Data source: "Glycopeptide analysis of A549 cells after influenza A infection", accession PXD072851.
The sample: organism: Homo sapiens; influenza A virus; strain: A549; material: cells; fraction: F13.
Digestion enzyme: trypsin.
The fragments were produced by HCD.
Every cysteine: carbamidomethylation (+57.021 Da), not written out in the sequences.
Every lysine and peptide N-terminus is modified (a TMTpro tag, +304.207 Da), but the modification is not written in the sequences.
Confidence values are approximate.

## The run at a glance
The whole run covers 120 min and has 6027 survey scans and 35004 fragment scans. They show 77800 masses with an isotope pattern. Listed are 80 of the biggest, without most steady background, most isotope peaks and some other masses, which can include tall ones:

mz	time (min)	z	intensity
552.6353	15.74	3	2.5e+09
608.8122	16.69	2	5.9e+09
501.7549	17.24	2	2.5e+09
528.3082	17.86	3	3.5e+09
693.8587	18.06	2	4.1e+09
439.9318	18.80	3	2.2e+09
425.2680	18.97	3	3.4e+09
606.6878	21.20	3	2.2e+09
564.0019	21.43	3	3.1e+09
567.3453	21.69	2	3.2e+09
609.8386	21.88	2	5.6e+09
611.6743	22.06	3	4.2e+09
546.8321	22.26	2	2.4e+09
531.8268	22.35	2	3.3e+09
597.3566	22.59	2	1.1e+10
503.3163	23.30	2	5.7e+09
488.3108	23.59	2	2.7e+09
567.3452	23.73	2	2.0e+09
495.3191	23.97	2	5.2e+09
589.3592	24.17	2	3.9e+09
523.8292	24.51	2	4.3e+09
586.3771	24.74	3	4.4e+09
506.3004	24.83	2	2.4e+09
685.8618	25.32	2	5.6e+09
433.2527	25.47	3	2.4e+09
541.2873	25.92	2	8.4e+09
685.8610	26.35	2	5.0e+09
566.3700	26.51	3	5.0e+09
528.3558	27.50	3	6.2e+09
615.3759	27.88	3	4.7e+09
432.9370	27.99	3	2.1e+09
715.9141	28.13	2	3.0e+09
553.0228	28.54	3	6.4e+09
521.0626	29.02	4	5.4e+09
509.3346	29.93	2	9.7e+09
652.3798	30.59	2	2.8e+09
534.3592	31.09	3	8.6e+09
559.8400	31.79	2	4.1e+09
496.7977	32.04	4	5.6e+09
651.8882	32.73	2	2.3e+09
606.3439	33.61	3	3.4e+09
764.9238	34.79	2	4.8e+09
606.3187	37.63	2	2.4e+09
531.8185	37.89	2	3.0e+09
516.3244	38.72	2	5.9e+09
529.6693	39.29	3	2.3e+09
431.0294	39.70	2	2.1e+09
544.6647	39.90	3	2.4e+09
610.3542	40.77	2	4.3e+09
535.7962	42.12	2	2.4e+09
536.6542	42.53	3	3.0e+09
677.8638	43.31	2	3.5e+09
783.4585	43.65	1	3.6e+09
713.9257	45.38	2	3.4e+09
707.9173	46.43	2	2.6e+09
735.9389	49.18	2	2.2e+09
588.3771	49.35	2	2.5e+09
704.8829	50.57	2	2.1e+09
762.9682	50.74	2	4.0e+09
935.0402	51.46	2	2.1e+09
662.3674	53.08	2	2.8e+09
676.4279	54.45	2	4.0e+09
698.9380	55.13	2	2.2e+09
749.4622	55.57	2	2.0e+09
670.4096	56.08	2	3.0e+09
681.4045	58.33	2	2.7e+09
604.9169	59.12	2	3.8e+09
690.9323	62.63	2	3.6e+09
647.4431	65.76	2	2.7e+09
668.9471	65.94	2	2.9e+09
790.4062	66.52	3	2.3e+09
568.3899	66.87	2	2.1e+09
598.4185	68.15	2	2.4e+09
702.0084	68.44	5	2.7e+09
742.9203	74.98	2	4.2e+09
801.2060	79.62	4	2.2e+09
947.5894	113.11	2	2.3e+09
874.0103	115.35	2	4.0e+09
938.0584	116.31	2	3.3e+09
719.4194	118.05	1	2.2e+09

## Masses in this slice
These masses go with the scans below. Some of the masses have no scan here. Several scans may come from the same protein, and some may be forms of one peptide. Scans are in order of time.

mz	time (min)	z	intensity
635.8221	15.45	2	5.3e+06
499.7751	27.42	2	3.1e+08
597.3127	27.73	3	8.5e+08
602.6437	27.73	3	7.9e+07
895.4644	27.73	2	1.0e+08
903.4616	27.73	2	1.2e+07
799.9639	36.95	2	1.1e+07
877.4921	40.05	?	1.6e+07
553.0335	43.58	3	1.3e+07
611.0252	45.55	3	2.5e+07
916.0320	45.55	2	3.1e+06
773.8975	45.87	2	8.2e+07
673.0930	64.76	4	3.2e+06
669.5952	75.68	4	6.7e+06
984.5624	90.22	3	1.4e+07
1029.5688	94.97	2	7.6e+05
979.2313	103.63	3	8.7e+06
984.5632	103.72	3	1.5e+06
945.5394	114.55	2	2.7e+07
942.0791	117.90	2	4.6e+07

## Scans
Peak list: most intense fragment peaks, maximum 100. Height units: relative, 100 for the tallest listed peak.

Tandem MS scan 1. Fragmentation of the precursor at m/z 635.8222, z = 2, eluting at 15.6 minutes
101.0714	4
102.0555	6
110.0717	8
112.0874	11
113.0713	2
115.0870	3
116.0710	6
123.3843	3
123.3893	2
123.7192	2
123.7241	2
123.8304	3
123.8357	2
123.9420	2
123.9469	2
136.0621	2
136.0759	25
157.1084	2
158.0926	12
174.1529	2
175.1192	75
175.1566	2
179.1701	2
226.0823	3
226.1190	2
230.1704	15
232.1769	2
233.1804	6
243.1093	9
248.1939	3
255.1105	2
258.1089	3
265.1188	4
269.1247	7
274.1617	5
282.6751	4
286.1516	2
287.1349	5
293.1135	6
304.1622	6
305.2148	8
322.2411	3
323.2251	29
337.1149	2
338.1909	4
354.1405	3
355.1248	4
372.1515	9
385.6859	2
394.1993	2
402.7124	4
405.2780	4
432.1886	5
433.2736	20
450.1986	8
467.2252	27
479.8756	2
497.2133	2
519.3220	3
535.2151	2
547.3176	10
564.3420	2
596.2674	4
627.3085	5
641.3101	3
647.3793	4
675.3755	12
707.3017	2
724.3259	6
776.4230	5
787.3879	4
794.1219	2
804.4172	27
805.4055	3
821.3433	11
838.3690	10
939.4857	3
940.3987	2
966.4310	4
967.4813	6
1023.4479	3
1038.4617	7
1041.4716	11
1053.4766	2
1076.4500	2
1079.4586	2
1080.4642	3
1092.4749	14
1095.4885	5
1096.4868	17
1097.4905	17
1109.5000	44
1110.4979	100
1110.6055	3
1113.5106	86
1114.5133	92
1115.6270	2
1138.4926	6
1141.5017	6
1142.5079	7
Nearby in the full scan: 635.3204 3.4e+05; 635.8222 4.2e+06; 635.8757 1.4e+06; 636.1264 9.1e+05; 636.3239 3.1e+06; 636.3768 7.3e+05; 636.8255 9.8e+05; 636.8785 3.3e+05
Candidate peptides:
1. QNQEYQ(deam)R (high)
Protein: Keratin, type I cytoskeletal 19 (KRT19, P08727) (or a close relative)
Peak annotations: 101.0714 = imm Q | 102.0555 = imm E | 112.0874 = imm R-NH3 | 136.0759 = imm Y | 157.1084 = y1-H2O | 158.0926 = y1-NH3 | 175.1192 = y1 | 286.1516 = y2-H2O | 287.1349 = y2-NH3 | 304.1622 = y2 | 305.2148 = whole tag | 354.1405 = int. NQE-H2O | 372.1515 = int. NQE | 405.2780 = a1 | 433.2736 = b1 | 450.1986 = y3-NH3 | 467.2252 = y3 | 519.3220 = a2 | 535.2151 = int. NQEY | 547.3176 = b2 | 596.2674 = y4 | 627.3085 = precursor-NH3^2 | 647.3793 = a3 | 675.3755 = b3 | 707.3017 = y5-NH3 | 724.3259 = y5 | 776.4230 = a4 | 787.3879 = b4-NH3 | 804.4172 = b4 | 821.3433 = y6-NH3 | 838.3690 = y6 | 939.4857 = a5 | 967.4813 = b5

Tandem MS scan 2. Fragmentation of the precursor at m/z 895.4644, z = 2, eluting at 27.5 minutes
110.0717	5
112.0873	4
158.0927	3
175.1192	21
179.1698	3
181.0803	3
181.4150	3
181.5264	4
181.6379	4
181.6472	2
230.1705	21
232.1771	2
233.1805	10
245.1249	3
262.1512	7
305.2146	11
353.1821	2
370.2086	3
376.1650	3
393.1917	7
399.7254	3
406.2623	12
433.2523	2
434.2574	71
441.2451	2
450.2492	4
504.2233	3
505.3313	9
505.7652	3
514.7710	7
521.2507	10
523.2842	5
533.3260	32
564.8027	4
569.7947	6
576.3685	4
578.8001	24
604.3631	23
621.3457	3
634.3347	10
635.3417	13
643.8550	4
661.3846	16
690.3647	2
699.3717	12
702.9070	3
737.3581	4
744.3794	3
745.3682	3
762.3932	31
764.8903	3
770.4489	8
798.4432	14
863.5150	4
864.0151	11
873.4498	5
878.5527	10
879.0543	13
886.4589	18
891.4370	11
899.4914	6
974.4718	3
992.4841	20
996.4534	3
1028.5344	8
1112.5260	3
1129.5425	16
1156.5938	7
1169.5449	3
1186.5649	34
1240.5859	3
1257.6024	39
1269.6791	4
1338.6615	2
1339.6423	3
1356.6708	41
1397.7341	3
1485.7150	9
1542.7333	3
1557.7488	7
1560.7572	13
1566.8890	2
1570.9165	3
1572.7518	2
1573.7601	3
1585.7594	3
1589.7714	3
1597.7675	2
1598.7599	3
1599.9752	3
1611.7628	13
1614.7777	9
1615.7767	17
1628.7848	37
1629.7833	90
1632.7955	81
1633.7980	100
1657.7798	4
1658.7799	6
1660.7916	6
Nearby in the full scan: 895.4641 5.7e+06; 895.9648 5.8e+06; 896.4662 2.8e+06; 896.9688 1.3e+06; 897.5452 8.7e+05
Candidate peptides:
1. EVAGHTEQLQMSR (high)
Protein: Keratin, type I cytoskeletal 19 (KRT19, P08727) (or a close relative)
Peak annotations: 110.0717 = imm H | 112.0873 = imm R-NH3 | 158.0927 = y1-NH3 | 175.1192 = y1 | 245.1249 = y2-NH3 | 262.1512 = y2 | 305.2146 = whole tag | 370.2086 = int. QLQ | 376.1650 = y3-NH3 | 393.1917 = y3 | 406.2623 = a1 | 434.2574 = b1 | 441.2451 = b6-H2O^2 | 450.2492 = b6^2 | 504.2233 = y4-NH3 | 505.3313 = a2 | 505.7652 = b7-H2O^2 | 514.7710 = b7^2 | 521.2507 = y4 | 533.3260 = b2 | 569.7947 = b8-H2O^2 | 576.3685 = a3 | 578.8001 = b8^2 | 604.3631 = b3 | 634.3347 = y5 | 635.3417 = b9^2 | 661.3846 = b4 | 690.3647 = b10-H2O^2 | 699.3717 = b10^2 | 744.3794 = y6-H2O | 745.3682 = y6-NH3 | 762.3932 = y6 | 764.8903 = b11^2 | 770.4489 = a5 | 798.4432 = b5 | 886.4589 = precursor-H2O^2 | 891.4370 = y7 | 899.4914 = b6 | 974.4718 = y8-H2O | 992.4841 = y8 | 1028.5344 = b7 | 1112.5260 = y9-NH3 | 1129.5425 = y9 | 1156.5938 = b8 | 1169.5449 = y10-NH3 | 1186.5649 = y10 | 1240.5859 = y11-NH3 | 1257.6024 = y11 | 1269.6791 = b9 | 1338.6615 = y12-H2O | 1339.6423 = y12-NH3 | 1356.6708 = y12 | 1397.7341 = b10

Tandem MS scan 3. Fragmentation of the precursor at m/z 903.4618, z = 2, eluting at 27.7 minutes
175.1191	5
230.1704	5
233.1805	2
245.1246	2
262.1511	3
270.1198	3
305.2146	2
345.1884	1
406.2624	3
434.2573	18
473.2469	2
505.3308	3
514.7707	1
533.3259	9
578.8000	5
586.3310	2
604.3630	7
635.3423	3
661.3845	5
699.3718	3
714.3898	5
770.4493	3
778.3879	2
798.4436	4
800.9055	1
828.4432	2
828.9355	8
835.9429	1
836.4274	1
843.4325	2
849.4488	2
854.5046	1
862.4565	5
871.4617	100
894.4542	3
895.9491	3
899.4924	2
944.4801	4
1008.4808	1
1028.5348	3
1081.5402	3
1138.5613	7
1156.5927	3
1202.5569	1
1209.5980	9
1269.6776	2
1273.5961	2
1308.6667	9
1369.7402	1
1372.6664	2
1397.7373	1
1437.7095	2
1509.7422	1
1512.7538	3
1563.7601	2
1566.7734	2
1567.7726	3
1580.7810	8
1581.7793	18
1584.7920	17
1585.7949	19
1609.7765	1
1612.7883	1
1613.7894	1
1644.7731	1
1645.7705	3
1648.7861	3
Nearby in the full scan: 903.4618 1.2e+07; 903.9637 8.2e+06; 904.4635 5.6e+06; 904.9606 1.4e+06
Against scan 2, this peptide measures about 15.99 Da heavier. Shared peaks include scan 2's b8, b8^2, b9, b9^2, b10, b10^2, y1 and y2. Shifted by that mass: scan 2's y6 to 778.3879, y8 to 1008.4808, y10 to 1202.5569, y11 to 1273.5961, y12 to 1372.6664.
Candidate peptides:
1. EVAGHTEQLQM(ox)SR (high)
Protein: Keratin, type I cytoskeletal 19 (KRT19, P08727) (or a close relative)
Peak annotations: 175.1191 = y1 | 245.1246 = y2-NH3 | 262.1511 = y2 | 305.2146 = whole tag | 345.1884 = y3-CH4SO | 406.2624 = a1 | 434.2573 = b1 | 473.2469 = y4-CH4SO | 505.3308 = a2 | 514.7707 = b7^2 | 533.3259 = b2 | 578.8000 = b8^2 | 586.3310 = y5-CH4SO | 604.3630 = b3 | 635.3423 = b9^2 | 661.3845 = b4 | 699.3718 = b10^2 | 714.3898 = y6-CH4SO | 770.4493 = a5 | 778.3879 = y6 | 798.4436 = b5 | 843.4325 = y7-CH4SO | 871.4617 = precursor-CH4SO^2 | 894.4542 = precursor-H2O^2 | 899.4924 = b6 | 944.4801 = y8-CH4SO | 1008.4808 = y8 | 1028.5348 = b7 | 1081.5402 = y9-CH4SO | 1138.5613 = y10-CH4SO | 1156.5927 = b8 | 1202.5569 = y10 | 1209.5980 = y11-CH4SO | 1269.6776 = b9 | 1273.5961 = y11 | 1308.6667 = y12-CH4SO | 1369.7402 = a10 | 1372.6664 = y12 | 1397.7373 = b10 | 1613.7894 = b12-H2O

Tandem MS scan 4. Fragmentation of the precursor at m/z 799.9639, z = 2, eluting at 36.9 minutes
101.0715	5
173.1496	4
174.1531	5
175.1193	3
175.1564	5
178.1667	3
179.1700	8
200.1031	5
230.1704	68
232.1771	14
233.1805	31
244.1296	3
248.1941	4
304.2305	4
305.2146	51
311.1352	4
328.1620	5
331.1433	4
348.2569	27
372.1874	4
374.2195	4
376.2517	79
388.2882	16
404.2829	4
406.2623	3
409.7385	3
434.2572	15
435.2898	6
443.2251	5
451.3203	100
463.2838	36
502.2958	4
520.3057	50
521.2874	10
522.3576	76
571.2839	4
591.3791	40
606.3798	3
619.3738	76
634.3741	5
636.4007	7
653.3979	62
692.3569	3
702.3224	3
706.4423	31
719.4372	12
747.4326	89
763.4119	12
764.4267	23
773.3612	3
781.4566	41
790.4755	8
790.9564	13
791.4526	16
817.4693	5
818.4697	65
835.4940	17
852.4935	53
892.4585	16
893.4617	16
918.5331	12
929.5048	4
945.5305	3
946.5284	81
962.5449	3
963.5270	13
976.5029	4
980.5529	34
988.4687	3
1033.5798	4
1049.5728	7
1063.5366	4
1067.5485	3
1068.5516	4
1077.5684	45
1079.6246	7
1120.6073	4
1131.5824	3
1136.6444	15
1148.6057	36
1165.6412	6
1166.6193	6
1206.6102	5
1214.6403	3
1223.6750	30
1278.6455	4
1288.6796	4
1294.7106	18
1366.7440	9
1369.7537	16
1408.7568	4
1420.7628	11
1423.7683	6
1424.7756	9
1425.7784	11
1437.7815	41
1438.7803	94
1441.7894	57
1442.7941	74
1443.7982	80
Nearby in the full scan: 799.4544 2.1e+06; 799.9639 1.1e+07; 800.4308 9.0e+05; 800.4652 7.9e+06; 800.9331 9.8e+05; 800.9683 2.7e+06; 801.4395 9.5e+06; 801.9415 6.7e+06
Candidate peptides:
1. ASGVQAQMAK (high)
Protein: RNA-binding motif, single-stranded-interacting protein 1 (RBMS1, P29558) (or a close relative)
Peak annotations: 101.0715 = imm Q | 200.1031 = int. QA | 244.1296 = int. SGV | 305.2146 = whole tag | 328.1620 = int. QAQ | 331.1433 = int. AQM | 348.2569 = a1 | 372.1874 = int. SGVQ | 376.2517 = b1 | 435.2898 = a2 | 451.3203 = y1 | 463.2838 = b2 | 502.2958 = b3-H2O | 520.3057 = b3 | 522.3576 = y2 | 591.3791 = a4 | 619.3738 = b4 | 653.3979 = y3 | 719.4372 = a5 | 747.4326 = b5 | 764.4267 = y4-NH3 | 781.4566 = y4 | 790.4755 = a6 | 790.9564 = precursor-H2O^2 | 791.4526 = precursor-NH3^2 | 818.4697 = b6 | 852.4935 = y5 | 918.5331 = a7 | 929.5048 = b7-NH3 | 946.5284 = b7 | 963.5270 = y6-NH3 | 980.5529 = y6 | 1049.5728 = a8 | 1077.5684 = b8 | 1079.6246 = y7 | 1120.6073 = a9 | 1131.5824 = b9-NH3 | 1136.6444 = y8 | 1148.6057 = b9 | 1223.6750 = y9

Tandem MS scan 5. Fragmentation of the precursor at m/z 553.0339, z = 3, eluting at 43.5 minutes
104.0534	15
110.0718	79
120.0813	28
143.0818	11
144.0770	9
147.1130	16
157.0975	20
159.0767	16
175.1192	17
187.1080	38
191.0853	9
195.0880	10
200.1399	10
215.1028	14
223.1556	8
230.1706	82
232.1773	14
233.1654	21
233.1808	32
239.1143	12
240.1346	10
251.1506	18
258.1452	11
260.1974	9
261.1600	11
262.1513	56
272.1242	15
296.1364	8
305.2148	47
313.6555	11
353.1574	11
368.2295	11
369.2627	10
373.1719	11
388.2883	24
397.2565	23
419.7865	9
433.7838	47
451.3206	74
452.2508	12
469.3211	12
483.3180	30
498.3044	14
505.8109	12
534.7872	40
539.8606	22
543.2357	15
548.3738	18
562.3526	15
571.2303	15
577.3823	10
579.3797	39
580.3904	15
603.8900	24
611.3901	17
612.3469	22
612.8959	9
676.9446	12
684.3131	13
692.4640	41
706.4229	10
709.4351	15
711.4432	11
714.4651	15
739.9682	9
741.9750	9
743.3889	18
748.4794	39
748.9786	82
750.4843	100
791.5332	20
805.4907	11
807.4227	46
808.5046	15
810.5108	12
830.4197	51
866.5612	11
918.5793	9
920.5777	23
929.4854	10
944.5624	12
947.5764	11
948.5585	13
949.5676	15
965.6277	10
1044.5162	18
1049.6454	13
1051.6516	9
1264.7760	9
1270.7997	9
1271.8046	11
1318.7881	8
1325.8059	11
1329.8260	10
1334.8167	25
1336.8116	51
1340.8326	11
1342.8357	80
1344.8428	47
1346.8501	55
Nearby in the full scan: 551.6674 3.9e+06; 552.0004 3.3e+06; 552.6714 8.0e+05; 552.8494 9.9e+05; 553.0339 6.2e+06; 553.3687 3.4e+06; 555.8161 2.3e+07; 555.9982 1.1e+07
Candidate peptides:
1. KDILGAK (medium)
Protein: Protein O-mannosyl-transferase TMTC3 (TMTC3, Q6ZXV5), if the peptide is right
Peak annotations: 305.2148 = whole tag | 369.2627 = b1^2 | 451.3206 = y1 | 483.3180 = b3^2 | 539.8606 = b4^2 | 562.3526 = y3-NH3 | 579.3797 = y3 | 603.8900 = b6^2 | 692.4640 = y4 | 920.5777 = y6 | 965.6277 = b3

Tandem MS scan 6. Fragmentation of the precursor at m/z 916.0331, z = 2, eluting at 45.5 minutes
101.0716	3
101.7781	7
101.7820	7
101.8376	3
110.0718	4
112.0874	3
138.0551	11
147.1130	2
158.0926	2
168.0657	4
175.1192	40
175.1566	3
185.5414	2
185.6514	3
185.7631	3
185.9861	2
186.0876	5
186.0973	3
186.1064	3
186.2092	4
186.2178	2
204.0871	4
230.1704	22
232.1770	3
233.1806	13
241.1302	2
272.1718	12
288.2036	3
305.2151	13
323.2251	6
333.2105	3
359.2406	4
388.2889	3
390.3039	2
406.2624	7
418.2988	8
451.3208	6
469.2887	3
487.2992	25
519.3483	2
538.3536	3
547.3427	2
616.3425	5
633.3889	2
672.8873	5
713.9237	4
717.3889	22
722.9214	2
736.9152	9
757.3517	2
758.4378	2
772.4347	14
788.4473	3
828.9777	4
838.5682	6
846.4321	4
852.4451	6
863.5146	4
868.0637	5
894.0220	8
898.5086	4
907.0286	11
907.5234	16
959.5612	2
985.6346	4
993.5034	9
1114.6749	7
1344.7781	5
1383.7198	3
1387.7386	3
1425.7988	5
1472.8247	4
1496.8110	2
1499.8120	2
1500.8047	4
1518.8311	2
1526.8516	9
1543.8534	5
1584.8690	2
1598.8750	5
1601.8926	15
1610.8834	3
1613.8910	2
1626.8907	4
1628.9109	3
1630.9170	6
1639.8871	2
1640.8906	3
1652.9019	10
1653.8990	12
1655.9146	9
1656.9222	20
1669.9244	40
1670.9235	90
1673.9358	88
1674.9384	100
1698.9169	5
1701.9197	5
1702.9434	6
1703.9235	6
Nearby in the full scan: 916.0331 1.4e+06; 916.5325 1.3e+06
Candidate peptides:
1. TKFETEQALR (high)
Protein: Keratin, type I cytoskeletal 19 (KRT19, P08727) (or a close relative)
Peak annotations: 101.0716 = imm Q | 112.0874 = imm R-NH3 | 158.0926 = y1-NH3 | 175.1192 = y1 | 288.2036 = y2 | 305.2151 = whole tag | 359.2406 = y3 | 406.2624 = b1 | 469.2887 = y4-H2O | 487.2992 = y4 | 616.3425 = y5 | 672.8873 = b6^2 | 717.3889 = y6 | 736.9152 = b7^2 | 772.4347 = b8^2 | 828.9777 = b9^2 | 838.5682 = b2 | 846.4321 = y7 | 907.0286 = precursor-H2O^2 | 907.5234 = precursor-NH3^2 | 985.6346 = b3 | 993.5034 = y8 | 1114.6749 = b4 | 1344.7781 = b6 | 1425.7988 = y9 | 1472.8247 = b7 | 1543.8534 = b8

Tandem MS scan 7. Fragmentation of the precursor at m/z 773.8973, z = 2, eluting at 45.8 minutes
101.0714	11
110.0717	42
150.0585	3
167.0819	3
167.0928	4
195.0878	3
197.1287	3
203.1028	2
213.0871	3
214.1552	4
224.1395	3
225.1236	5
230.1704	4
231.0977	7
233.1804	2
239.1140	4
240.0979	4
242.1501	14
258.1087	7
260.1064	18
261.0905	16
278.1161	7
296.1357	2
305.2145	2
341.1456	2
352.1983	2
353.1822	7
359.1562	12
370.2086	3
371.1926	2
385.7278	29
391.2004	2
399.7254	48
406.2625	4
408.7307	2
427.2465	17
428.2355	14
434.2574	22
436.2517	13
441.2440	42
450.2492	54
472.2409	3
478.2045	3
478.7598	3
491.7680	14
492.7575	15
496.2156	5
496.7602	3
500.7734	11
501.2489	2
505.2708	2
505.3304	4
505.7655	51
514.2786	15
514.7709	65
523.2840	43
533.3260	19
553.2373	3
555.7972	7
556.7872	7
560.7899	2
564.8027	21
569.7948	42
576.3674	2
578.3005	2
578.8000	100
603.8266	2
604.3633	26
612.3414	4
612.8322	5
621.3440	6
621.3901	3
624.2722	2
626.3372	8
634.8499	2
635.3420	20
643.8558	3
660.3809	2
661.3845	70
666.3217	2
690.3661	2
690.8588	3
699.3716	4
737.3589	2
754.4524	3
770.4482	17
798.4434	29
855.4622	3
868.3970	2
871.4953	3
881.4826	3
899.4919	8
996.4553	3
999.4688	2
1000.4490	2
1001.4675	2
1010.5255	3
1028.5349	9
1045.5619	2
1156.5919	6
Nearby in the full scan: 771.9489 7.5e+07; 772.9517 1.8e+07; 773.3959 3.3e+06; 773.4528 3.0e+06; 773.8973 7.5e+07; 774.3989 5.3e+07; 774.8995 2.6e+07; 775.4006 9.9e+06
Relative to scan 2, the neutral mass is about 243.13 Da lighter. The peaks in common include that scan's b6, b6^2, b7, b7^2, b8, b8^2, b9^2 and b10^2. Moved by the same mass: that scan's y3 to 150.0585 (y1 here), y4 to 278.1161 (y2 here), y5 to 391.2004 (y3 here).
Candidate peptides:
1. EVAGHTEQLQM (high)
Protein: Keratin, type I cytoskeletal 19 (KRT19, P08727) (or a close relative)
Peak annotations: 101.0714 = imm Q | 110.0717 = imm H | 150.0585 = y1 | 167.0928 = int. GH-CO | 195.0878 = int. GH | 203.1028 = int. TE-CO | 213.0871 = int. TE-H2O | 214.1552 = int. QL-CO | 231.0977 = int. TE | 239.1140 = int. HT | 240.0979 = int. EQ-H2O | 242.1501 = int. QL | 258.1087 = int. EQ | 260.1064 = y2-H2O | 261.0905 = y2-NH3 | 278.1161 = y2 | 296.1357 = int. GHT | 305.2145 = whole tag | 341.1456 = int. TEQ-H2O | 353.1822 = int. EQL-H2O | 359.1562 = int. TEQ | 370.2086 = int. QLQ | 371.1926 = int. EQL | 391.2004 = y3 | 399.7254 = b5^2 | 406.2625 = a1 | 434.2574 = b1 | 441.2440 = b6-H2O^2 | 450.2492 = b6^2 | 472.2409 = int. TEQL | 496.2156 = int. HTEQ | 501.2489 = y4-H2O | 505.3304 = a2 | 505.7655 = b7-H2O^2 | 514.7709 = b7^2 | 533.3260 = b2 | 569.7948 = b8-H2O^2 | 576.3674 = a3 | 578.8000 = b8^2 | 604.3633 = b3 | 626.3372 = b9-H2O^2 | 635.3420 = b9^2 | 661.3845 = b4 | 690.3661 = b10-H2O^2 | 690.8588 = b10-NH3^2 | 699.3716 = b10^2 | 770.4482 = a5 | 798.4434 = b5 | 868.3970 = y7-H2O | 871.4953 = a6 | 881.4826 = b6-H2O | 899.4919 = b6 | 996.4553 = y9-H2O | 1010.5255 = b7-H2O | 1028.5349 = b7 | 1156.5919 = b8

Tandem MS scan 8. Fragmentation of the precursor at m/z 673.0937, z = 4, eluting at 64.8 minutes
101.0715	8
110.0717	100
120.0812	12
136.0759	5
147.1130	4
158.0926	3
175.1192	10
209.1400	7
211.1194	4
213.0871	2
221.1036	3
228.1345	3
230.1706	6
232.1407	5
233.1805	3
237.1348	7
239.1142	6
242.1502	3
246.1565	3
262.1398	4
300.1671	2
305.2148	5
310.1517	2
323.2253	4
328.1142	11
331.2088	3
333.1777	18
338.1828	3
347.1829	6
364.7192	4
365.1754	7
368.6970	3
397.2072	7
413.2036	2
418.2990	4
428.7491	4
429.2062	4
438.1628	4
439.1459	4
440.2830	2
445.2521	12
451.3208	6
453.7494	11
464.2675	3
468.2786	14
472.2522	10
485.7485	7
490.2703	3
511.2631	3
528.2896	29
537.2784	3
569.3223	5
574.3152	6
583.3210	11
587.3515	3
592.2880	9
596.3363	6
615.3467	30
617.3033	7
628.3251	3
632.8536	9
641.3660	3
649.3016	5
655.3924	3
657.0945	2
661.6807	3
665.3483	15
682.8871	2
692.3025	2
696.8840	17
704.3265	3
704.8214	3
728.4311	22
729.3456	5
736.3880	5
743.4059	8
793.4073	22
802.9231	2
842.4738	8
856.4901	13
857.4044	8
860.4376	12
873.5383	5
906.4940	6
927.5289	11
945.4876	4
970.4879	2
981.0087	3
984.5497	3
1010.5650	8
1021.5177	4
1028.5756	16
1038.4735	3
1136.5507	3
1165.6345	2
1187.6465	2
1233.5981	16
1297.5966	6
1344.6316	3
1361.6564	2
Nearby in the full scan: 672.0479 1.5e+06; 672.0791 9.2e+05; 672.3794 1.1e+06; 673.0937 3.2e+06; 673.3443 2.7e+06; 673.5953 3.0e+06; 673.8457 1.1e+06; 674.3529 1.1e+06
Candidate peptides:
1. YFLQATHVQPDDIGAHM(ox)NVGR (high)
Protein: Protein O-mannosyl-transferase TMTC3 (TMTC3, Q6ZXV5)
Peak annotations: 101.0715 = imm Q | 110.0717 = imm H | 120.0812 = imm F | 136.0759 = imm Y | 158.0926 = y1-NH3 | 175.1192 = y1 | 209.1400 = int. HV-CO | 211.1194 = int. TH-CO | 213.0871 = int. PD | 221.1036 = int. TH-H2O | 228.1345 = int. VQ | 232.1407 = y2 | 237.1348 = int. HV | 239.1142 = int. TH | 242.1502 = int. LQ | 305.2148 = whole tag | 310.1517 = int. ATH | 328.1142 = int. PDD | 331.2088 = y3 | 333.1777 = y6-CH4SO^2 | 338.1828 = int. THV | 365.1754 = y6^2 | 397.2072 = y8-CH4SO^2 | 429.2062 = y8^2 | 440.2830 = a1 | 445.2521 = y4 | 453.7494 = y9-CH4SO^2 | 468.2786 = b1 | 485.7485 = y9^2 | 528.2896 = y5-CH4SO | 574.3152 = b7-H2O^2 | 583.3210 = b7^2 | 587.3515 = a2 | 592.2880 = y5 | 615.3467 = b2 | 617.3033 = y12-CH4SO^2 | 632.8536 = b8^2 | 649.3016 = y12^2 | 657.0945 = precursor-CH4SO^4 | 665.3483 = y6-CH4SO | 696.8840 = b9^2 | 704.3265 = y13-H2O^2 | 704.8214 = y13-NH3^2 | 728.4311 = b3 | 729.3456 = y6 | 736.3880 = y7-CH4SO | 793.4073 = y8-CH4SO | 802.9231 = b11^2 | 856.4901 = b4 | 857.4044 = y8 | 860.4376 = b12^2 | 906.4940 = y9-CH4SO | 927.5289 = b5 | 945.4876 = b14^2 | 970.4879 = y9 | 981.0087 = b15^2 | 1010.5650 = b6-H2O | 1021.5177 = y10-CH4SO | 1028.5756 = b6 | 1136.5507 = y11-CH4SO | 1165.6345 = b7 | 1233.5981 = y12-CH4SO | 1297.5966 = y12 | 1361.6564 = y13-CH4SO

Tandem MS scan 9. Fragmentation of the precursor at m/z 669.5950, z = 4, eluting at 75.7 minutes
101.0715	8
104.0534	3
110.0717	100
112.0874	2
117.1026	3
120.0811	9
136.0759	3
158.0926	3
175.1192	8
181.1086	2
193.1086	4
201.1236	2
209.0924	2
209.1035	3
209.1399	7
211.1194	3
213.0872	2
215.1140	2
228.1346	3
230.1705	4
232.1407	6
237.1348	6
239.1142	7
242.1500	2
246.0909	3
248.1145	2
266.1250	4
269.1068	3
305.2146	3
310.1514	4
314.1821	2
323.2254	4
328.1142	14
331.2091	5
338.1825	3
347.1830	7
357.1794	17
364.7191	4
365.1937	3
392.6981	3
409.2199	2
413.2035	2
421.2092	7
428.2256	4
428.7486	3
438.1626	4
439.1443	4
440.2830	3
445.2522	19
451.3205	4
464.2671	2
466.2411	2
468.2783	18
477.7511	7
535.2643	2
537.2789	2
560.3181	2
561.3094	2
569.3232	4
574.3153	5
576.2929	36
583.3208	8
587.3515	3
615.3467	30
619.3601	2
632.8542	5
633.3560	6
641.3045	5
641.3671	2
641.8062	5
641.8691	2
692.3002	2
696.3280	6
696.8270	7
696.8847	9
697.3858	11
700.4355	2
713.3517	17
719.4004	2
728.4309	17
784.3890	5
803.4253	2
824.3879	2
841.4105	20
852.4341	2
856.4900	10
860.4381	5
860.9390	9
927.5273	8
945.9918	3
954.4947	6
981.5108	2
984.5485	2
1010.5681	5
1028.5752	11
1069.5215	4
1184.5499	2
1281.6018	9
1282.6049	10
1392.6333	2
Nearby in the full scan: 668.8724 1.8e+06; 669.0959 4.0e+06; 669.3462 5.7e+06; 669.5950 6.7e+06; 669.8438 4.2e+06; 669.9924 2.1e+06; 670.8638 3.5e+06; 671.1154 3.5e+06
Candidate peptides:
1. YFLQATHVQPDDIGAHMNVGR isolated at M+2 (high)
Protein: Protein O-mannosyl-transferase TMTC3 (TMTC3, Q6ZXV5)
Peak annotations: 101.0715 = imm Q | 104.0534 = imm M | 110.0717 = imm H | 112.0874 = imm R-NH3 | 120.0811 = imm F | 136.0759 = imm Y | 158.0926 = y1-NH3 | 175.1192 = y1 | 181.1086 = int. AH-CO | 209.1035 = int. AH | 209.1399 = int. HV-CO | 211.1194 = int. TH-CO | 213.0872 = int. PD | 215.1140 = y2-NH3 | 228.1346 = int. VQ | 232.1407 = y2 | 237.1348 = int. HV | 239.1142 = int. TH | 242.1500 = int. LQ | 246.0909 = int. MN | 266.1250 = int. GAH | 269.1068 = int. HM | 305.2146 = whole tag | 310.1514 = int. ATH | 314.1821 = y3-NH3 | 328.1142 = int. PDD | 331.2091 = y3 | 338.1825 = int. THV | 357.1794 = y6^2 | 365.1937 = int. HVQ | 392.6981 = y7^2 | 409.2199 = int. ATHV | 421.2092 = y8^2 | 428.2256 = y4-NH3 | 440.2830 = a1 | 445.2522 = y4 | 466.2411 = int. THVQ | 468.2783 = b1 | 477.7511 = y9^2 | 535.2643 = y10^2 | 574.3153 = b7-H2O^2 | 576.2929 = y5 | 583.3208 = b7^2 | 587.3515 = a2 | 615.3467 = b2 | 632.8542 = b8^2 | 633.3560 = b8^2 M+1 | 641.3045 = y12^2 | 641.8062 = y12^2 M+1 | 696.3280 = y6-NH3 | 696.8270 = y13-NH3^2 | 696.8847 = b9^2 | 697.3858 = b9^2 M+1 | 700.4355 = a3 | 713.3517 = y6 | 728.4309 = b3 | 784.3890 = y7 | 824.3879 = y8-NH3 | 841.4105 = y8 | 856.4900 = b4 | 860.4381 = b12^2 | 860.9390 = b12^2 M+1 | 927.5273 = b5 | 954.4947 = y9 | 1010.5681 = b6-H2O | 1028.5752 = b6 | 1069.5215 = y10 | 1184.5499 = y11 | 1281.6018 = y12 | 1282.6049 = y12 M+1 | 1392.6333 = y13-NH3

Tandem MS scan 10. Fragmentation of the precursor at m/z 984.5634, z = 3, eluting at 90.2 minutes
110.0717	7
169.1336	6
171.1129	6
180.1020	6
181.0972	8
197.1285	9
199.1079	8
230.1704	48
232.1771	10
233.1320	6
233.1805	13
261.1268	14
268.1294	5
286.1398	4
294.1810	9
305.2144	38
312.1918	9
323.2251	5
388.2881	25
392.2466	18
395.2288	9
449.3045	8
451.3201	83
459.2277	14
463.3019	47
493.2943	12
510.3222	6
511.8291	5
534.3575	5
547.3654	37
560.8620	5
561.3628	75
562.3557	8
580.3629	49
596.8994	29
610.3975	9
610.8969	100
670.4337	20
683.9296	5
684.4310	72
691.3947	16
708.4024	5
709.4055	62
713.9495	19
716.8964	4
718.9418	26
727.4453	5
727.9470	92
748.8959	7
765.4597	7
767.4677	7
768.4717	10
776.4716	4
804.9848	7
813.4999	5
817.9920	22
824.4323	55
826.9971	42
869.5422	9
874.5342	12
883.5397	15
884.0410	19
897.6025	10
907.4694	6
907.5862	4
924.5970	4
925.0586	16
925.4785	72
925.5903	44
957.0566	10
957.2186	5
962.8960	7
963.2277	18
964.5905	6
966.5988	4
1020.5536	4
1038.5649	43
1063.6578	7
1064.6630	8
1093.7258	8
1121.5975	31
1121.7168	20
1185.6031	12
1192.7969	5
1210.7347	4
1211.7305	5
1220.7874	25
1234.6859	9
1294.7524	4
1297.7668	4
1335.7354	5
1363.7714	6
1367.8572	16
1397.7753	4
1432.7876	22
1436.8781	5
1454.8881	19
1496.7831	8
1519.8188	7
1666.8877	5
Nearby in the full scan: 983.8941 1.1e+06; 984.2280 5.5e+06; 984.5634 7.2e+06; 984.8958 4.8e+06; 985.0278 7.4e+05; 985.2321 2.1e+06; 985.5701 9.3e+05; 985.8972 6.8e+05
Candidate peptides:
1. STKPVVFSPTLM(ox)LTDEEK isolated at M+1 (high)
Protein: Ubiquitin carboxyl-terminal hydrolase 8 (USP8, P40818)
Peak annotations: 169.1336 = int. PV-CO | 171.1129 = int. PT-CO | 181.0972 = int. PT-H2O | 197.1285 = int. PV | 199.1079 = int. PT | 233.1320 = int. LM(ox)-CO | 261.1268 = int. LM(ox) | 268.1294 = int. SPT-H2O | 286.1398 = int. SPT | 294.1810 = int. PTL-H2O | 305.2144 = whole tag | 312.1918 = int. PTL | 392.2466 = b1 | 451.3201 = y1 | 459.2277 = int. PTLM(ox) | 463.3019 = b3^2 | 493.2943 = b2 | 511.8291 = b4^2 | 534.3575 = int. TK | 561.3628 = b5^2 | 562.3557 = y2-H2O | 580.3629 = y2 | 610.8969 = b6^2 | 684.4310 = b7^2 | 691.3947 = y3-H2O | 709.4055 = y3 | 716.8964 = y10-CH4SO^2 | 718.9418 = b8-H2O^2 | 727.9470 = b8^2 | 748.8959 = y10^2 | 767.4677 = b9-H2O^2 | 776.4716 = b9^2 | 817.9920 = b10-H2O^2 | 824.4323 = y4 | 826.9971 = b10^2 | 874.5342 = b11-H2O^2 | 883.5397 = b11^2 | 884.0410 = b11^2 M+1 | 897.6025 = a3 | 907.4694 = y5-H2O | 907.5862 = b3-H2O | 925.4785 = y5 | 925.5903 = b3 | 957.0566 = b12^2 | 962.8960 = precursor-CH4SO^3 | 963.2277 = precursor-CH4SO^3 M+1 | 1020.5536 = y6-H2O | 1038.5649 = y6 | 1093.7258 = a5 | 1121.5975 = y7-CH4SO | 1121.7168 = b5 | 1185.6031 = y7 | 1192.7969 = a6 | 1220.7874 = b6 | 1234.6859 = y8-CH4SO | 1335.7354 = y9-CH4SO | 1367.8572 = b7 | 1432.7876 = y10-CH4SO | 1436.8781 = b8-H2O | 1454.8881 = b8 | 1496.7831 = y10 | 1519.8188 = y11-CH4SO | 1666.8877 = y12-CH4SO

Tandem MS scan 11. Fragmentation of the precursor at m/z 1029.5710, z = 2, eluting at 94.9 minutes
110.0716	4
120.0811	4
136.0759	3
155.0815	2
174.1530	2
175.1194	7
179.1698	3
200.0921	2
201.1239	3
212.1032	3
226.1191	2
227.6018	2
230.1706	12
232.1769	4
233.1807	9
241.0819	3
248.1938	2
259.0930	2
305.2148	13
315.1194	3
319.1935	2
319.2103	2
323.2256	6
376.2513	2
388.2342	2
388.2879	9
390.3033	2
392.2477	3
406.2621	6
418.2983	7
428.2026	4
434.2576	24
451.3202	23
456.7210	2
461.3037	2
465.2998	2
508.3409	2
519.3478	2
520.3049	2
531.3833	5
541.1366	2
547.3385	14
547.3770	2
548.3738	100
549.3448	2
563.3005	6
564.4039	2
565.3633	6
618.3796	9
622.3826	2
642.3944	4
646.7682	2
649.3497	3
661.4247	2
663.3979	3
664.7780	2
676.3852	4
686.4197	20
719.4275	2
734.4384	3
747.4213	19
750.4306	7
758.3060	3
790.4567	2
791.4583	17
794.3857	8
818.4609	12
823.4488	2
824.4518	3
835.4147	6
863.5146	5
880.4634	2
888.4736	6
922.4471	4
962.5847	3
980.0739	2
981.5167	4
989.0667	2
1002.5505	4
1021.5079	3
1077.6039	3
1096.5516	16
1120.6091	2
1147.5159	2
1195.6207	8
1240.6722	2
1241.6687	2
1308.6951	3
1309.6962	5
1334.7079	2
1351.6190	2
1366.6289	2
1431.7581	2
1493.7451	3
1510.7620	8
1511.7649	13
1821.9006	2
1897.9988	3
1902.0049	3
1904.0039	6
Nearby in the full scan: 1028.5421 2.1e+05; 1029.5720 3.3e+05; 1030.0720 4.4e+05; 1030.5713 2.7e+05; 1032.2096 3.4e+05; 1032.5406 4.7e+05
Candidate peptides:
1. EIAEAYDVLSDPK (high)
Protein: DnaJ homolog subfamily B member 5 (DNAJB5, O75953)
Peak annotations: 136.0759 = imm Y | 201.1239 = int. LS | 305.2148 = whole tag | 406.2621 = a1 | 434.2576 = b1 | 451.3202 = y1 | 519.3478 = a2 | 547.3385 = b2 | 548.3738 = y2 | 618.3796 = b3 | 663.3979 = y3 | 719.4275 = a4 | 747.4213 = b4 | 750.4306 = y4 | 818.4609 = b5 | 863.5146 = y5 | 962.5847 = y6 | 981.5167 = b6 | 1077.6039 = y7 | 1096.5516 = b7 | 1195.6207 = b8 | 1240.6722 = y8 | 1241.6687 = y8 M+1 | 1308.6951 = b9 | 1510.7620 = b11 | 1511.7649 = b11 M+1

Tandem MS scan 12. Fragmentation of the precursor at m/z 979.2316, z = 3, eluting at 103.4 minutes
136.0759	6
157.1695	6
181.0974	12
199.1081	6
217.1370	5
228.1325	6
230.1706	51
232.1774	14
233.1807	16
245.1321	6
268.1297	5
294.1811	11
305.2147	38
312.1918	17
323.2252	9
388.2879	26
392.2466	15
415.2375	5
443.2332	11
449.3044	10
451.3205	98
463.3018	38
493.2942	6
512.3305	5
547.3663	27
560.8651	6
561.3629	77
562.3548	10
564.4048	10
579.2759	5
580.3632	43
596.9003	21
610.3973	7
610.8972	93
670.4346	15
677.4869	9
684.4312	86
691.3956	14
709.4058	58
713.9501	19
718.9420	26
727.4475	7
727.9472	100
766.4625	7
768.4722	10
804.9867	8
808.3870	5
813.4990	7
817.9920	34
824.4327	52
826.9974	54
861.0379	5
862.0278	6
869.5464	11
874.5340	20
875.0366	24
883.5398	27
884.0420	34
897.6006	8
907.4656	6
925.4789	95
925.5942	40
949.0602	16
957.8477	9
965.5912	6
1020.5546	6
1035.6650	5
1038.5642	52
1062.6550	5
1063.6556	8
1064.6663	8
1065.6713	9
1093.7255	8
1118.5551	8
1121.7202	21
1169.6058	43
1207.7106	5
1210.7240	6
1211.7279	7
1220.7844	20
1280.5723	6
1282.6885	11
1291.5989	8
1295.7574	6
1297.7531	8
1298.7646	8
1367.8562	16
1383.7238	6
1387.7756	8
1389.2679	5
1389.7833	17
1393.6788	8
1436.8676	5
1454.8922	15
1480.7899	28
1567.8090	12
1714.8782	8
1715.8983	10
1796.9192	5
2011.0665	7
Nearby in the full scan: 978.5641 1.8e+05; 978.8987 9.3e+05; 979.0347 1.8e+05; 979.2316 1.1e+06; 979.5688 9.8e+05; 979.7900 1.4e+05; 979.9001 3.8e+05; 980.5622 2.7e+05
Candidate peptides:
1. STKPVVFSPTLMLTDEEK isolated at M+1 (high)
Protein: Ubiquitin carboxyl-terminal hydrolase 8 (USP8, P40818)
Peak annotations: 181.0974 = int. PT-H2O | 199.1081 = int. PT | 217.1370 = int. LM-CO | 245.1321 = int. LM | 294.1811 = int. PTL-H2O | 305.2147 = whole tag | 312.1918 = int. PTL | 392.2466 = b1 | 443.2332 = int. PTLM | 451.3205 = y1 | 463.3018 = b3^2 | 493.2942 = b2 | 561.3629 = b5^2 | 562.3548 = y2-H2O | 580.3632 = y2 | 610.8972 = b6^2 | 684.4312 = b7^2 | 691.3956 = y3-H2O | 709.4058 = y3 | 718.9420 = b8-H2O^2 | 727.9472 = b8^2 | 817.9920 = b10-H2O^2 | 824.4327 = y4 | 826.9974 = b10^2 | 874.5340 = b11-H2O^2 | 875.0366 = b11-H2O^2 M+1 | 883.5398 = b11^2 | 884.0420 = b11^2 M+1 | 897.6006 = a3 | 925.4789 = y5 | 925.5942 = b3 | 949.0602 = b12^2 | 1020.5546 = y6-H2O | 1038.5642 = y6 | 1093.7255 = a5 | 1121.7202 = b5 | 1169.6058 = y7 | 1220.7844 = b6 | 1282.6885 = y8 | 1367.8562 = b7 | 1436.8676 = b8-H2O | 1454.8922 = b8 | 1480.7899 = y10 | 1567.8090 = y11 | 1714.8782 = y12 | 1796.9192 = y13-NH3

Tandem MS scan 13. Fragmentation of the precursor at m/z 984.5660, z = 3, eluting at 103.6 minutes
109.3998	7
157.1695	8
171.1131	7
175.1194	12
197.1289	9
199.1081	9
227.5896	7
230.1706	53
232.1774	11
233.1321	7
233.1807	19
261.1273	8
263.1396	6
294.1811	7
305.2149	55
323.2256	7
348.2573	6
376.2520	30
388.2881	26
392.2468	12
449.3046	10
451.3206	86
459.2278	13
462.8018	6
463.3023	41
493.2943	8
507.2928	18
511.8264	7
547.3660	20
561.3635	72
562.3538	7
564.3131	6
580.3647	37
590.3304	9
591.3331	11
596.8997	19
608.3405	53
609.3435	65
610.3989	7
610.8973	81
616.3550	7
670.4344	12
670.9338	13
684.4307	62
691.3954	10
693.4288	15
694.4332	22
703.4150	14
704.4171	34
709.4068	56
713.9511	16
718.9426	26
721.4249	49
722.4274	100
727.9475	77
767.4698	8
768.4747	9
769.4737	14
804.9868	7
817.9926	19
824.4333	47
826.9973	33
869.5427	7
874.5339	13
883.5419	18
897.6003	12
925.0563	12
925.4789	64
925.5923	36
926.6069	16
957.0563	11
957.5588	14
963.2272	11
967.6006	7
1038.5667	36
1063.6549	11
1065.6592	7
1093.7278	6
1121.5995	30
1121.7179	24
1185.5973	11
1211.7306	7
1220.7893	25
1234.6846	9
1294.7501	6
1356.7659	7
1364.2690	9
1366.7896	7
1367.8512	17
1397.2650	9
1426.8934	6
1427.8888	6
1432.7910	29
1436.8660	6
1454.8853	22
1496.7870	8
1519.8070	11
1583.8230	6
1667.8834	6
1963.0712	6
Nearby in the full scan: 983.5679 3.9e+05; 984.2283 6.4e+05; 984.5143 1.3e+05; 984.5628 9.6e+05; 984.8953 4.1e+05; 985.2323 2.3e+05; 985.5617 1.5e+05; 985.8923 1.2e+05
Candidate peptides:
1. STKPVVFSPTLM(ox)LTDEEK isolated at M+1 (high)
Protein: Ubiquitin carboxyl-terminal hydrolase 8 (USP8, P40818)
Peak annotations: 171.1131 = int. PT-CO | 197.1289 = int. PV | 199.1081 = int. PT | 233.1321 = int. LM(ox)-CO | 261.1273 = int. LM(ox) | 305.2149 = whole tag | 392.2468 = b1 | 451.3206 = y1 | 459.2278 = int. PTLM(ox) | 463.3023 = b3^2 | 493.2943 = b2 | 511.8264 = b4^2 | 561.3635 = b5^2 | 562.3538 = y2-H2O | 580.3647 = y2 | 610.8973 = b6^2 | 684.4307 = b7^2 | 691.3954 = y3-H2O | 709.4068 = y3 | 718.9426 = b8-H2O^2 | 727.9475 = b8^2 | 767.4698 = b9-H2O^2 | 817.9926 = b10-H2O^2 | 824.4333 = y4 | 826.9973 = b10^2 | 874.5339 = b11-H2O^2 | 883.5419 = b11^2 | 897.6003 = a3 | 925.4789 = y5 | 925.5923 = b3 | 957.0563 = b12^2 | 957.5588 = b12^2 M+1 | 1038.5667 = y6 | 1093.7278 = a5 | 1121.5995 = y7-CH4SO | 1121.7179 = b5 | 1185.5973 = y7 | 1220.7893 = b6 | 1234.6846 = y8-CH4SO | 1367.8512 = b7 | 1426.8934 = a8 | 1427.8888 = a8 M+1 | 1432.7910 = y10-CH4SO | 1436.8660 = b8-H2O | 1454.8853 = b8 | 1496.7870 = y10 | 1583.8230 = y11

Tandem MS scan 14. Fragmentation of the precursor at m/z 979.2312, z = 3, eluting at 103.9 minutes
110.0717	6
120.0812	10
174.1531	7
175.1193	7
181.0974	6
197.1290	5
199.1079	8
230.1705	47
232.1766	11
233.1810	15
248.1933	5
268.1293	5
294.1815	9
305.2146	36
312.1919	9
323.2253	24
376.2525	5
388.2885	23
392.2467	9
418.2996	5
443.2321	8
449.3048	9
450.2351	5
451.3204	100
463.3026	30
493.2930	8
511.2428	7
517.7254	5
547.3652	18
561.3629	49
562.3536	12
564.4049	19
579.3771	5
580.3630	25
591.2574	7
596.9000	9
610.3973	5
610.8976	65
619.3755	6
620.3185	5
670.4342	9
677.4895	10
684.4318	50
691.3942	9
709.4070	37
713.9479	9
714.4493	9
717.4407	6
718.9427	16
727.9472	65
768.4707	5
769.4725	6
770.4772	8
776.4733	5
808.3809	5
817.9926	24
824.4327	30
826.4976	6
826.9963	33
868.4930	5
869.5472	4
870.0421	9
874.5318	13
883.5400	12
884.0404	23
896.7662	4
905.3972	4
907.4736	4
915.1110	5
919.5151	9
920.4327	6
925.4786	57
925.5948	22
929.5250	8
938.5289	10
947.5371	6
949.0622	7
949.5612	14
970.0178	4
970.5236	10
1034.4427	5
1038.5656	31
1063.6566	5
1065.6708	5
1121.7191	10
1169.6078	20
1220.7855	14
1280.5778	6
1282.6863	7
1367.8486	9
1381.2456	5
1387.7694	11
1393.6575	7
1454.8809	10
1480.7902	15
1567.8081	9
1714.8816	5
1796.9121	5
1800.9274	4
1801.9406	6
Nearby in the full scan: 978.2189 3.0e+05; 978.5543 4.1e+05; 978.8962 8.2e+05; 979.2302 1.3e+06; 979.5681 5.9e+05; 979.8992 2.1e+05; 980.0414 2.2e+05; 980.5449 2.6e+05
Candidate peptides:
1. STKPVVFSPTLMLTDEEK isolated at M+1 (high)
Protein: Ubiquitin carboxyl-terminal hydrolase 8 (USP8, P40818)
Peak annotations: 120.0812 = imm F | 181.0974 = int. PT-H2O | 197.1290 = int. PV | 199.1079 = int. PT | 294.1815 = int. PTL-H2O | 305.2146 = whole tag | 312.1919 = int. PTL | 392.2467 = b1 | 443.2321 = int. PTLM | 451.3204 = y1 | 463.3026 = b3^2 | 493.2930 = b2 | 561.3629 = b5^2 | 562.3536 = y2-H2O | 580.3630 = y2 | 610.8976 = b6^2 | 684.4318 = b7^2 | 691.3942 = y3-H2O | 709.4070 = y3 | 718.9427 = b8-H2O^2 | 727.9472 = b8^2 | 776.4733 = b9^2 | 817.9926 = b10-H2O^2 | 824.4327 = y4 | 826.9963 = b10^2 | 874.5318 = b11-H2O^2 | 883.5400 = b11^2 | 884.0404 = b11^2 M+1 | 925.4786 = y5 | 925.5948 = b3 | 949.0622 = b12^2 | 949.5612 = b12^2 M+1 | 1038.5656 = y6 | 1121.7191 = b5 | 1169.6078 = y7 | 1220.7855 = b6 | 1282.6863 = y8 | 1367.8486 = b7 | 1454.8809 = b8 | 1480.7902 = y10 | 1567.8081 = y11 | 1714.8816 = y12

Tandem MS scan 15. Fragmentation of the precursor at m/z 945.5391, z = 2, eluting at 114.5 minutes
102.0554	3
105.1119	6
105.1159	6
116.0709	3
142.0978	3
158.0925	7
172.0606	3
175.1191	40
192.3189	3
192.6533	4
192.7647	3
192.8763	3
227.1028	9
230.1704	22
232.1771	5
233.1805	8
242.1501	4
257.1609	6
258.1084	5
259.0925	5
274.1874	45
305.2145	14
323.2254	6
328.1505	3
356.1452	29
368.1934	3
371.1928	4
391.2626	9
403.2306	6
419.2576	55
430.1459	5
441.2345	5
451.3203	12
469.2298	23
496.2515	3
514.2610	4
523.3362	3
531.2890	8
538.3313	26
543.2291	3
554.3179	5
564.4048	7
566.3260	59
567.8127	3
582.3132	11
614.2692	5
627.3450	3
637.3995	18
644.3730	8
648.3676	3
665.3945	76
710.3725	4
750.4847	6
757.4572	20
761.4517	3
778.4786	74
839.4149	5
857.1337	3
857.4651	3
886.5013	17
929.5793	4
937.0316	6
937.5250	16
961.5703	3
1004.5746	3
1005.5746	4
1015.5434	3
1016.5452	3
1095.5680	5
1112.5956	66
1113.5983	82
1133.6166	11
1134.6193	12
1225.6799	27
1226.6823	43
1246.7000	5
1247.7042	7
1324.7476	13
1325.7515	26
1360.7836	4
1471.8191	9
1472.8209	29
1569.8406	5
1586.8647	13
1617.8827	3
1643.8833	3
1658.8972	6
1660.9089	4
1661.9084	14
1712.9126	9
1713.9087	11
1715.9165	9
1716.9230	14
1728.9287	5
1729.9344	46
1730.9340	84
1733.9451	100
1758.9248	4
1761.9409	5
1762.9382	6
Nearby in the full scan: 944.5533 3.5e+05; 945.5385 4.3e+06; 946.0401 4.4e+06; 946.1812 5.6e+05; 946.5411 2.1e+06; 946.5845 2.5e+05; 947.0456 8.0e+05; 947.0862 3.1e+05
Candidate peptides:
1. NFVLPEEIIQEVR (high)
Protein: MRG/MORF4L-binding protein (MRGBP, Q9NV56)
Peak annotations: 102.0554 = imm E | 158.0925 = y1-NH3 | 175.1191 = y1 | 227.1028 = int. PE | 242.1501 = int. IQ | 257.1609 = y2-NH3 | 258.1084 = int. QE | 259.0925 = int. EE | 274.1874 = y2 | 305.2145 = whole tag | 356.1452 = int. PEE | 371.1928 = int. IQE | 391.2626 = a1 | 403.2306 = y3 | 419.2576 = b1 | 469.2298 = int. LPEE | 514.2610 = y4-NH3 | 531.2890 = y4 | 538.3313 = a2 | 566.3260 = b2 | 582.3132 = int. PEEII | 627.3450 = y5-NH3 | 637.3995 = a3 | 644.3730 = y5 | 648.3676 = b3-NH3 | 665.3945 = b3 | 710.3725 = int. PEEIIQ | 750.4847 = a4 | 757.4572 = y6 | 761.4517 = b4-NH3 | 778.4786 = b4 | 886.5013 = y7 | 937.0316 = precursor-NH3^2 | 1004.5746 = b6 | 1015.5434 = y8 | 1016.5452 = y8 M+1 | 1095.5680 = y9-NH3 | 1112.5956 = y9 | 1113.5983 = y9 M+1 | 1133.6166 = b7 | 1134.6193 = b7 M+1 | 1225.6799 = y10 | 1246.7000 = b8 | 1247.7042 = b8 M+1 | 1324.7476 = y11 | 1471.8191 = y12

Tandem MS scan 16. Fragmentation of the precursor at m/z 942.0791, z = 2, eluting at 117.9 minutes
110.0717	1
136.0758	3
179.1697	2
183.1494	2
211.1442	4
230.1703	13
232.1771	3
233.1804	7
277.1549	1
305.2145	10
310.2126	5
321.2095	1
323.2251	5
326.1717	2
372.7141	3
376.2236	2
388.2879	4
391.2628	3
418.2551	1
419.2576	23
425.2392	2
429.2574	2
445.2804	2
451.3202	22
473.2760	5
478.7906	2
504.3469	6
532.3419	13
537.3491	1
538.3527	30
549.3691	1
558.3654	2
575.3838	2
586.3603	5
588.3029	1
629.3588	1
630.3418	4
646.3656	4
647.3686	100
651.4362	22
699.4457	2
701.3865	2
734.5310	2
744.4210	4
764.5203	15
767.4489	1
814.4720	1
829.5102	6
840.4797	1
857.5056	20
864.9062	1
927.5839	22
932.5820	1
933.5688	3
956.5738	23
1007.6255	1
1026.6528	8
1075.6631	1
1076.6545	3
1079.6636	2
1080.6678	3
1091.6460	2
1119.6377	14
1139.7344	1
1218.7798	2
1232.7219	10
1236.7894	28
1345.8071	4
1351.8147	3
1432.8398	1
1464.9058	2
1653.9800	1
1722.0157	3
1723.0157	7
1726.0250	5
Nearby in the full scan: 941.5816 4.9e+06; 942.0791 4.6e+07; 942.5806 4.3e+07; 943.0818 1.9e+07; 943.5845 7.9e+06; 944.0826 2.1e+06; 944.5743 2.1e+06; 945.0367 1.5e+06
Candidate peptides:
1. NLDPLVYLLSK (high)
Protein: Gamma-tubulin complex component 2 (TUBGCP2, Q9BSJ2)
Peak annotations: 136.0758 = imm Y | 183.1494 = int. PL-CO | 211.1442 = int. PL | 277.1549 = int. YL | 305.2145 = whole tag | 310.2126 = int. PLV | 326.1717 = int. LDP | 376.2236 = int. LVY | 391.2628 = a1 | 419.2576 = b1 | 425.2392 = int. DPLV | 451.3202 = y1 | 473.2760 = int. PLVY | 504.3469 = a2 | 532.3419 = b2 | 538.3527 = y2 | 586.3603 = int. PLVYL | 629.3588 = b3-H2O | 630.3418 = b3-NH3 | 647.3686 = b3 | 651.4362 = y3 | 699.4457 = int. PLVYLL | 744.4210 = b4 | 764.5203 = y4 | 829.5102 = a5 | 840.4797 = b5-NH3 | 857.5056 = b5 | 927.5839 = y5 | 933.5688 = precursor-NH3^2 | 956.5738 = b6 | 1026.6528 = y6 | 1091.6460 = a7 | 1119.6377 = b7 | 1139.7344 = y7 | 1218.7798 = y8-H2O | 1232.7219 = b8 | 1236.7894 = y8 | 1345.8071 = b9 | 1351.8147 = y9 | 1432.8398 = b10 | 1464.9058 = y10

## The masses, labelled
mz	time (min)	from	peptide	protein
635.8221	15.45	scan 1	QNQEYQ(deam)R	KRT19 (or a close relative)
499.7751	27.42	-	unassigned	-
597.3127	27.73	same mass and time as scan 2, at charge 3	EVAGHTEQLQMSR	KRT19 (or a close relative)
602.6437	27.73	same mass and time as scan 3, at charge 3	EVAGHTEQLQM(ox)SR	KRT19 (or a close relative)
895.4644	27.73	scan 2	EVAGHTEQLQMSR	KRT19 (or a close relative)
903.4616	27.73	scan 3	EVAGHTEQLQM(ox)SR	KRT19 (or a close relative)
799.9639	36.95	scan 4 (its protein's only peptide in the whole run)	ASGVQAQMAK	RBMS1 (or a close relative) (rests on one peptide)
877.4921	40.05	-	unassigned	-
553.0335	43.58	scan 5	KDILGAK (uncertain)	TMTC3, if the peptide is right
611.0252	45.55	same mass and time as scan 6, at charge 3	TKFETEQALR	KRT19 (or a close relative)
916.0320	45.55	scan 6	TKFETEQALR	KRT19 (or a close relative)
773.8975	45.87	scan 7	EVAGHTEQLQM	KRT19 (or a close relative)
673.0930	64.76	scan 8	YFLQATHVQPDDIGAHM(ox)NVGR	TMTC3
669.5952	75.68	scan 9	YFLQATHVQPDDIGAHMNVGR isolated at M+2	TMTC3
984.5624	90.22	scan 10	STKPVVFSPTLM(ox)LTDEEK isolated at M+1	USP8
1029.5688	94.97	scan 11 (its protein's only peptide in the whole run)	EIAEAYDVLSDPK	DNAJB5 (rests on one peptide)
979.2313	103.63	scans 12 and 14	STKPVVFSPTLMLTDEEK isolated at M+1	USP8
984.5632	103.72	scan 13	STKPVVFSPTLM(ox)LTDEEK isolated at M+1	USP8
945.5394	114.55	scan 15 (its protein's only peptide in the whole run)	NFVLPEEIIQEVR	MRGBP (rests on one peptide)
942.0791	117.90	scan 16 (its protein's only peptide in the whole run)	NLDPLVYLLSK	TUBGCP2 (rests on one peptide)

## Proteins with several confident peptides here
- Scans 1, 2, 3, 6 and 7: 4 peptides of Keratin, type I cytoskeletal 19 (KRT19, P08727). These scans cover residues 167-176, 281-293 and 359-365 of its 400 residues. 1 of the peptides could also come from a close relative.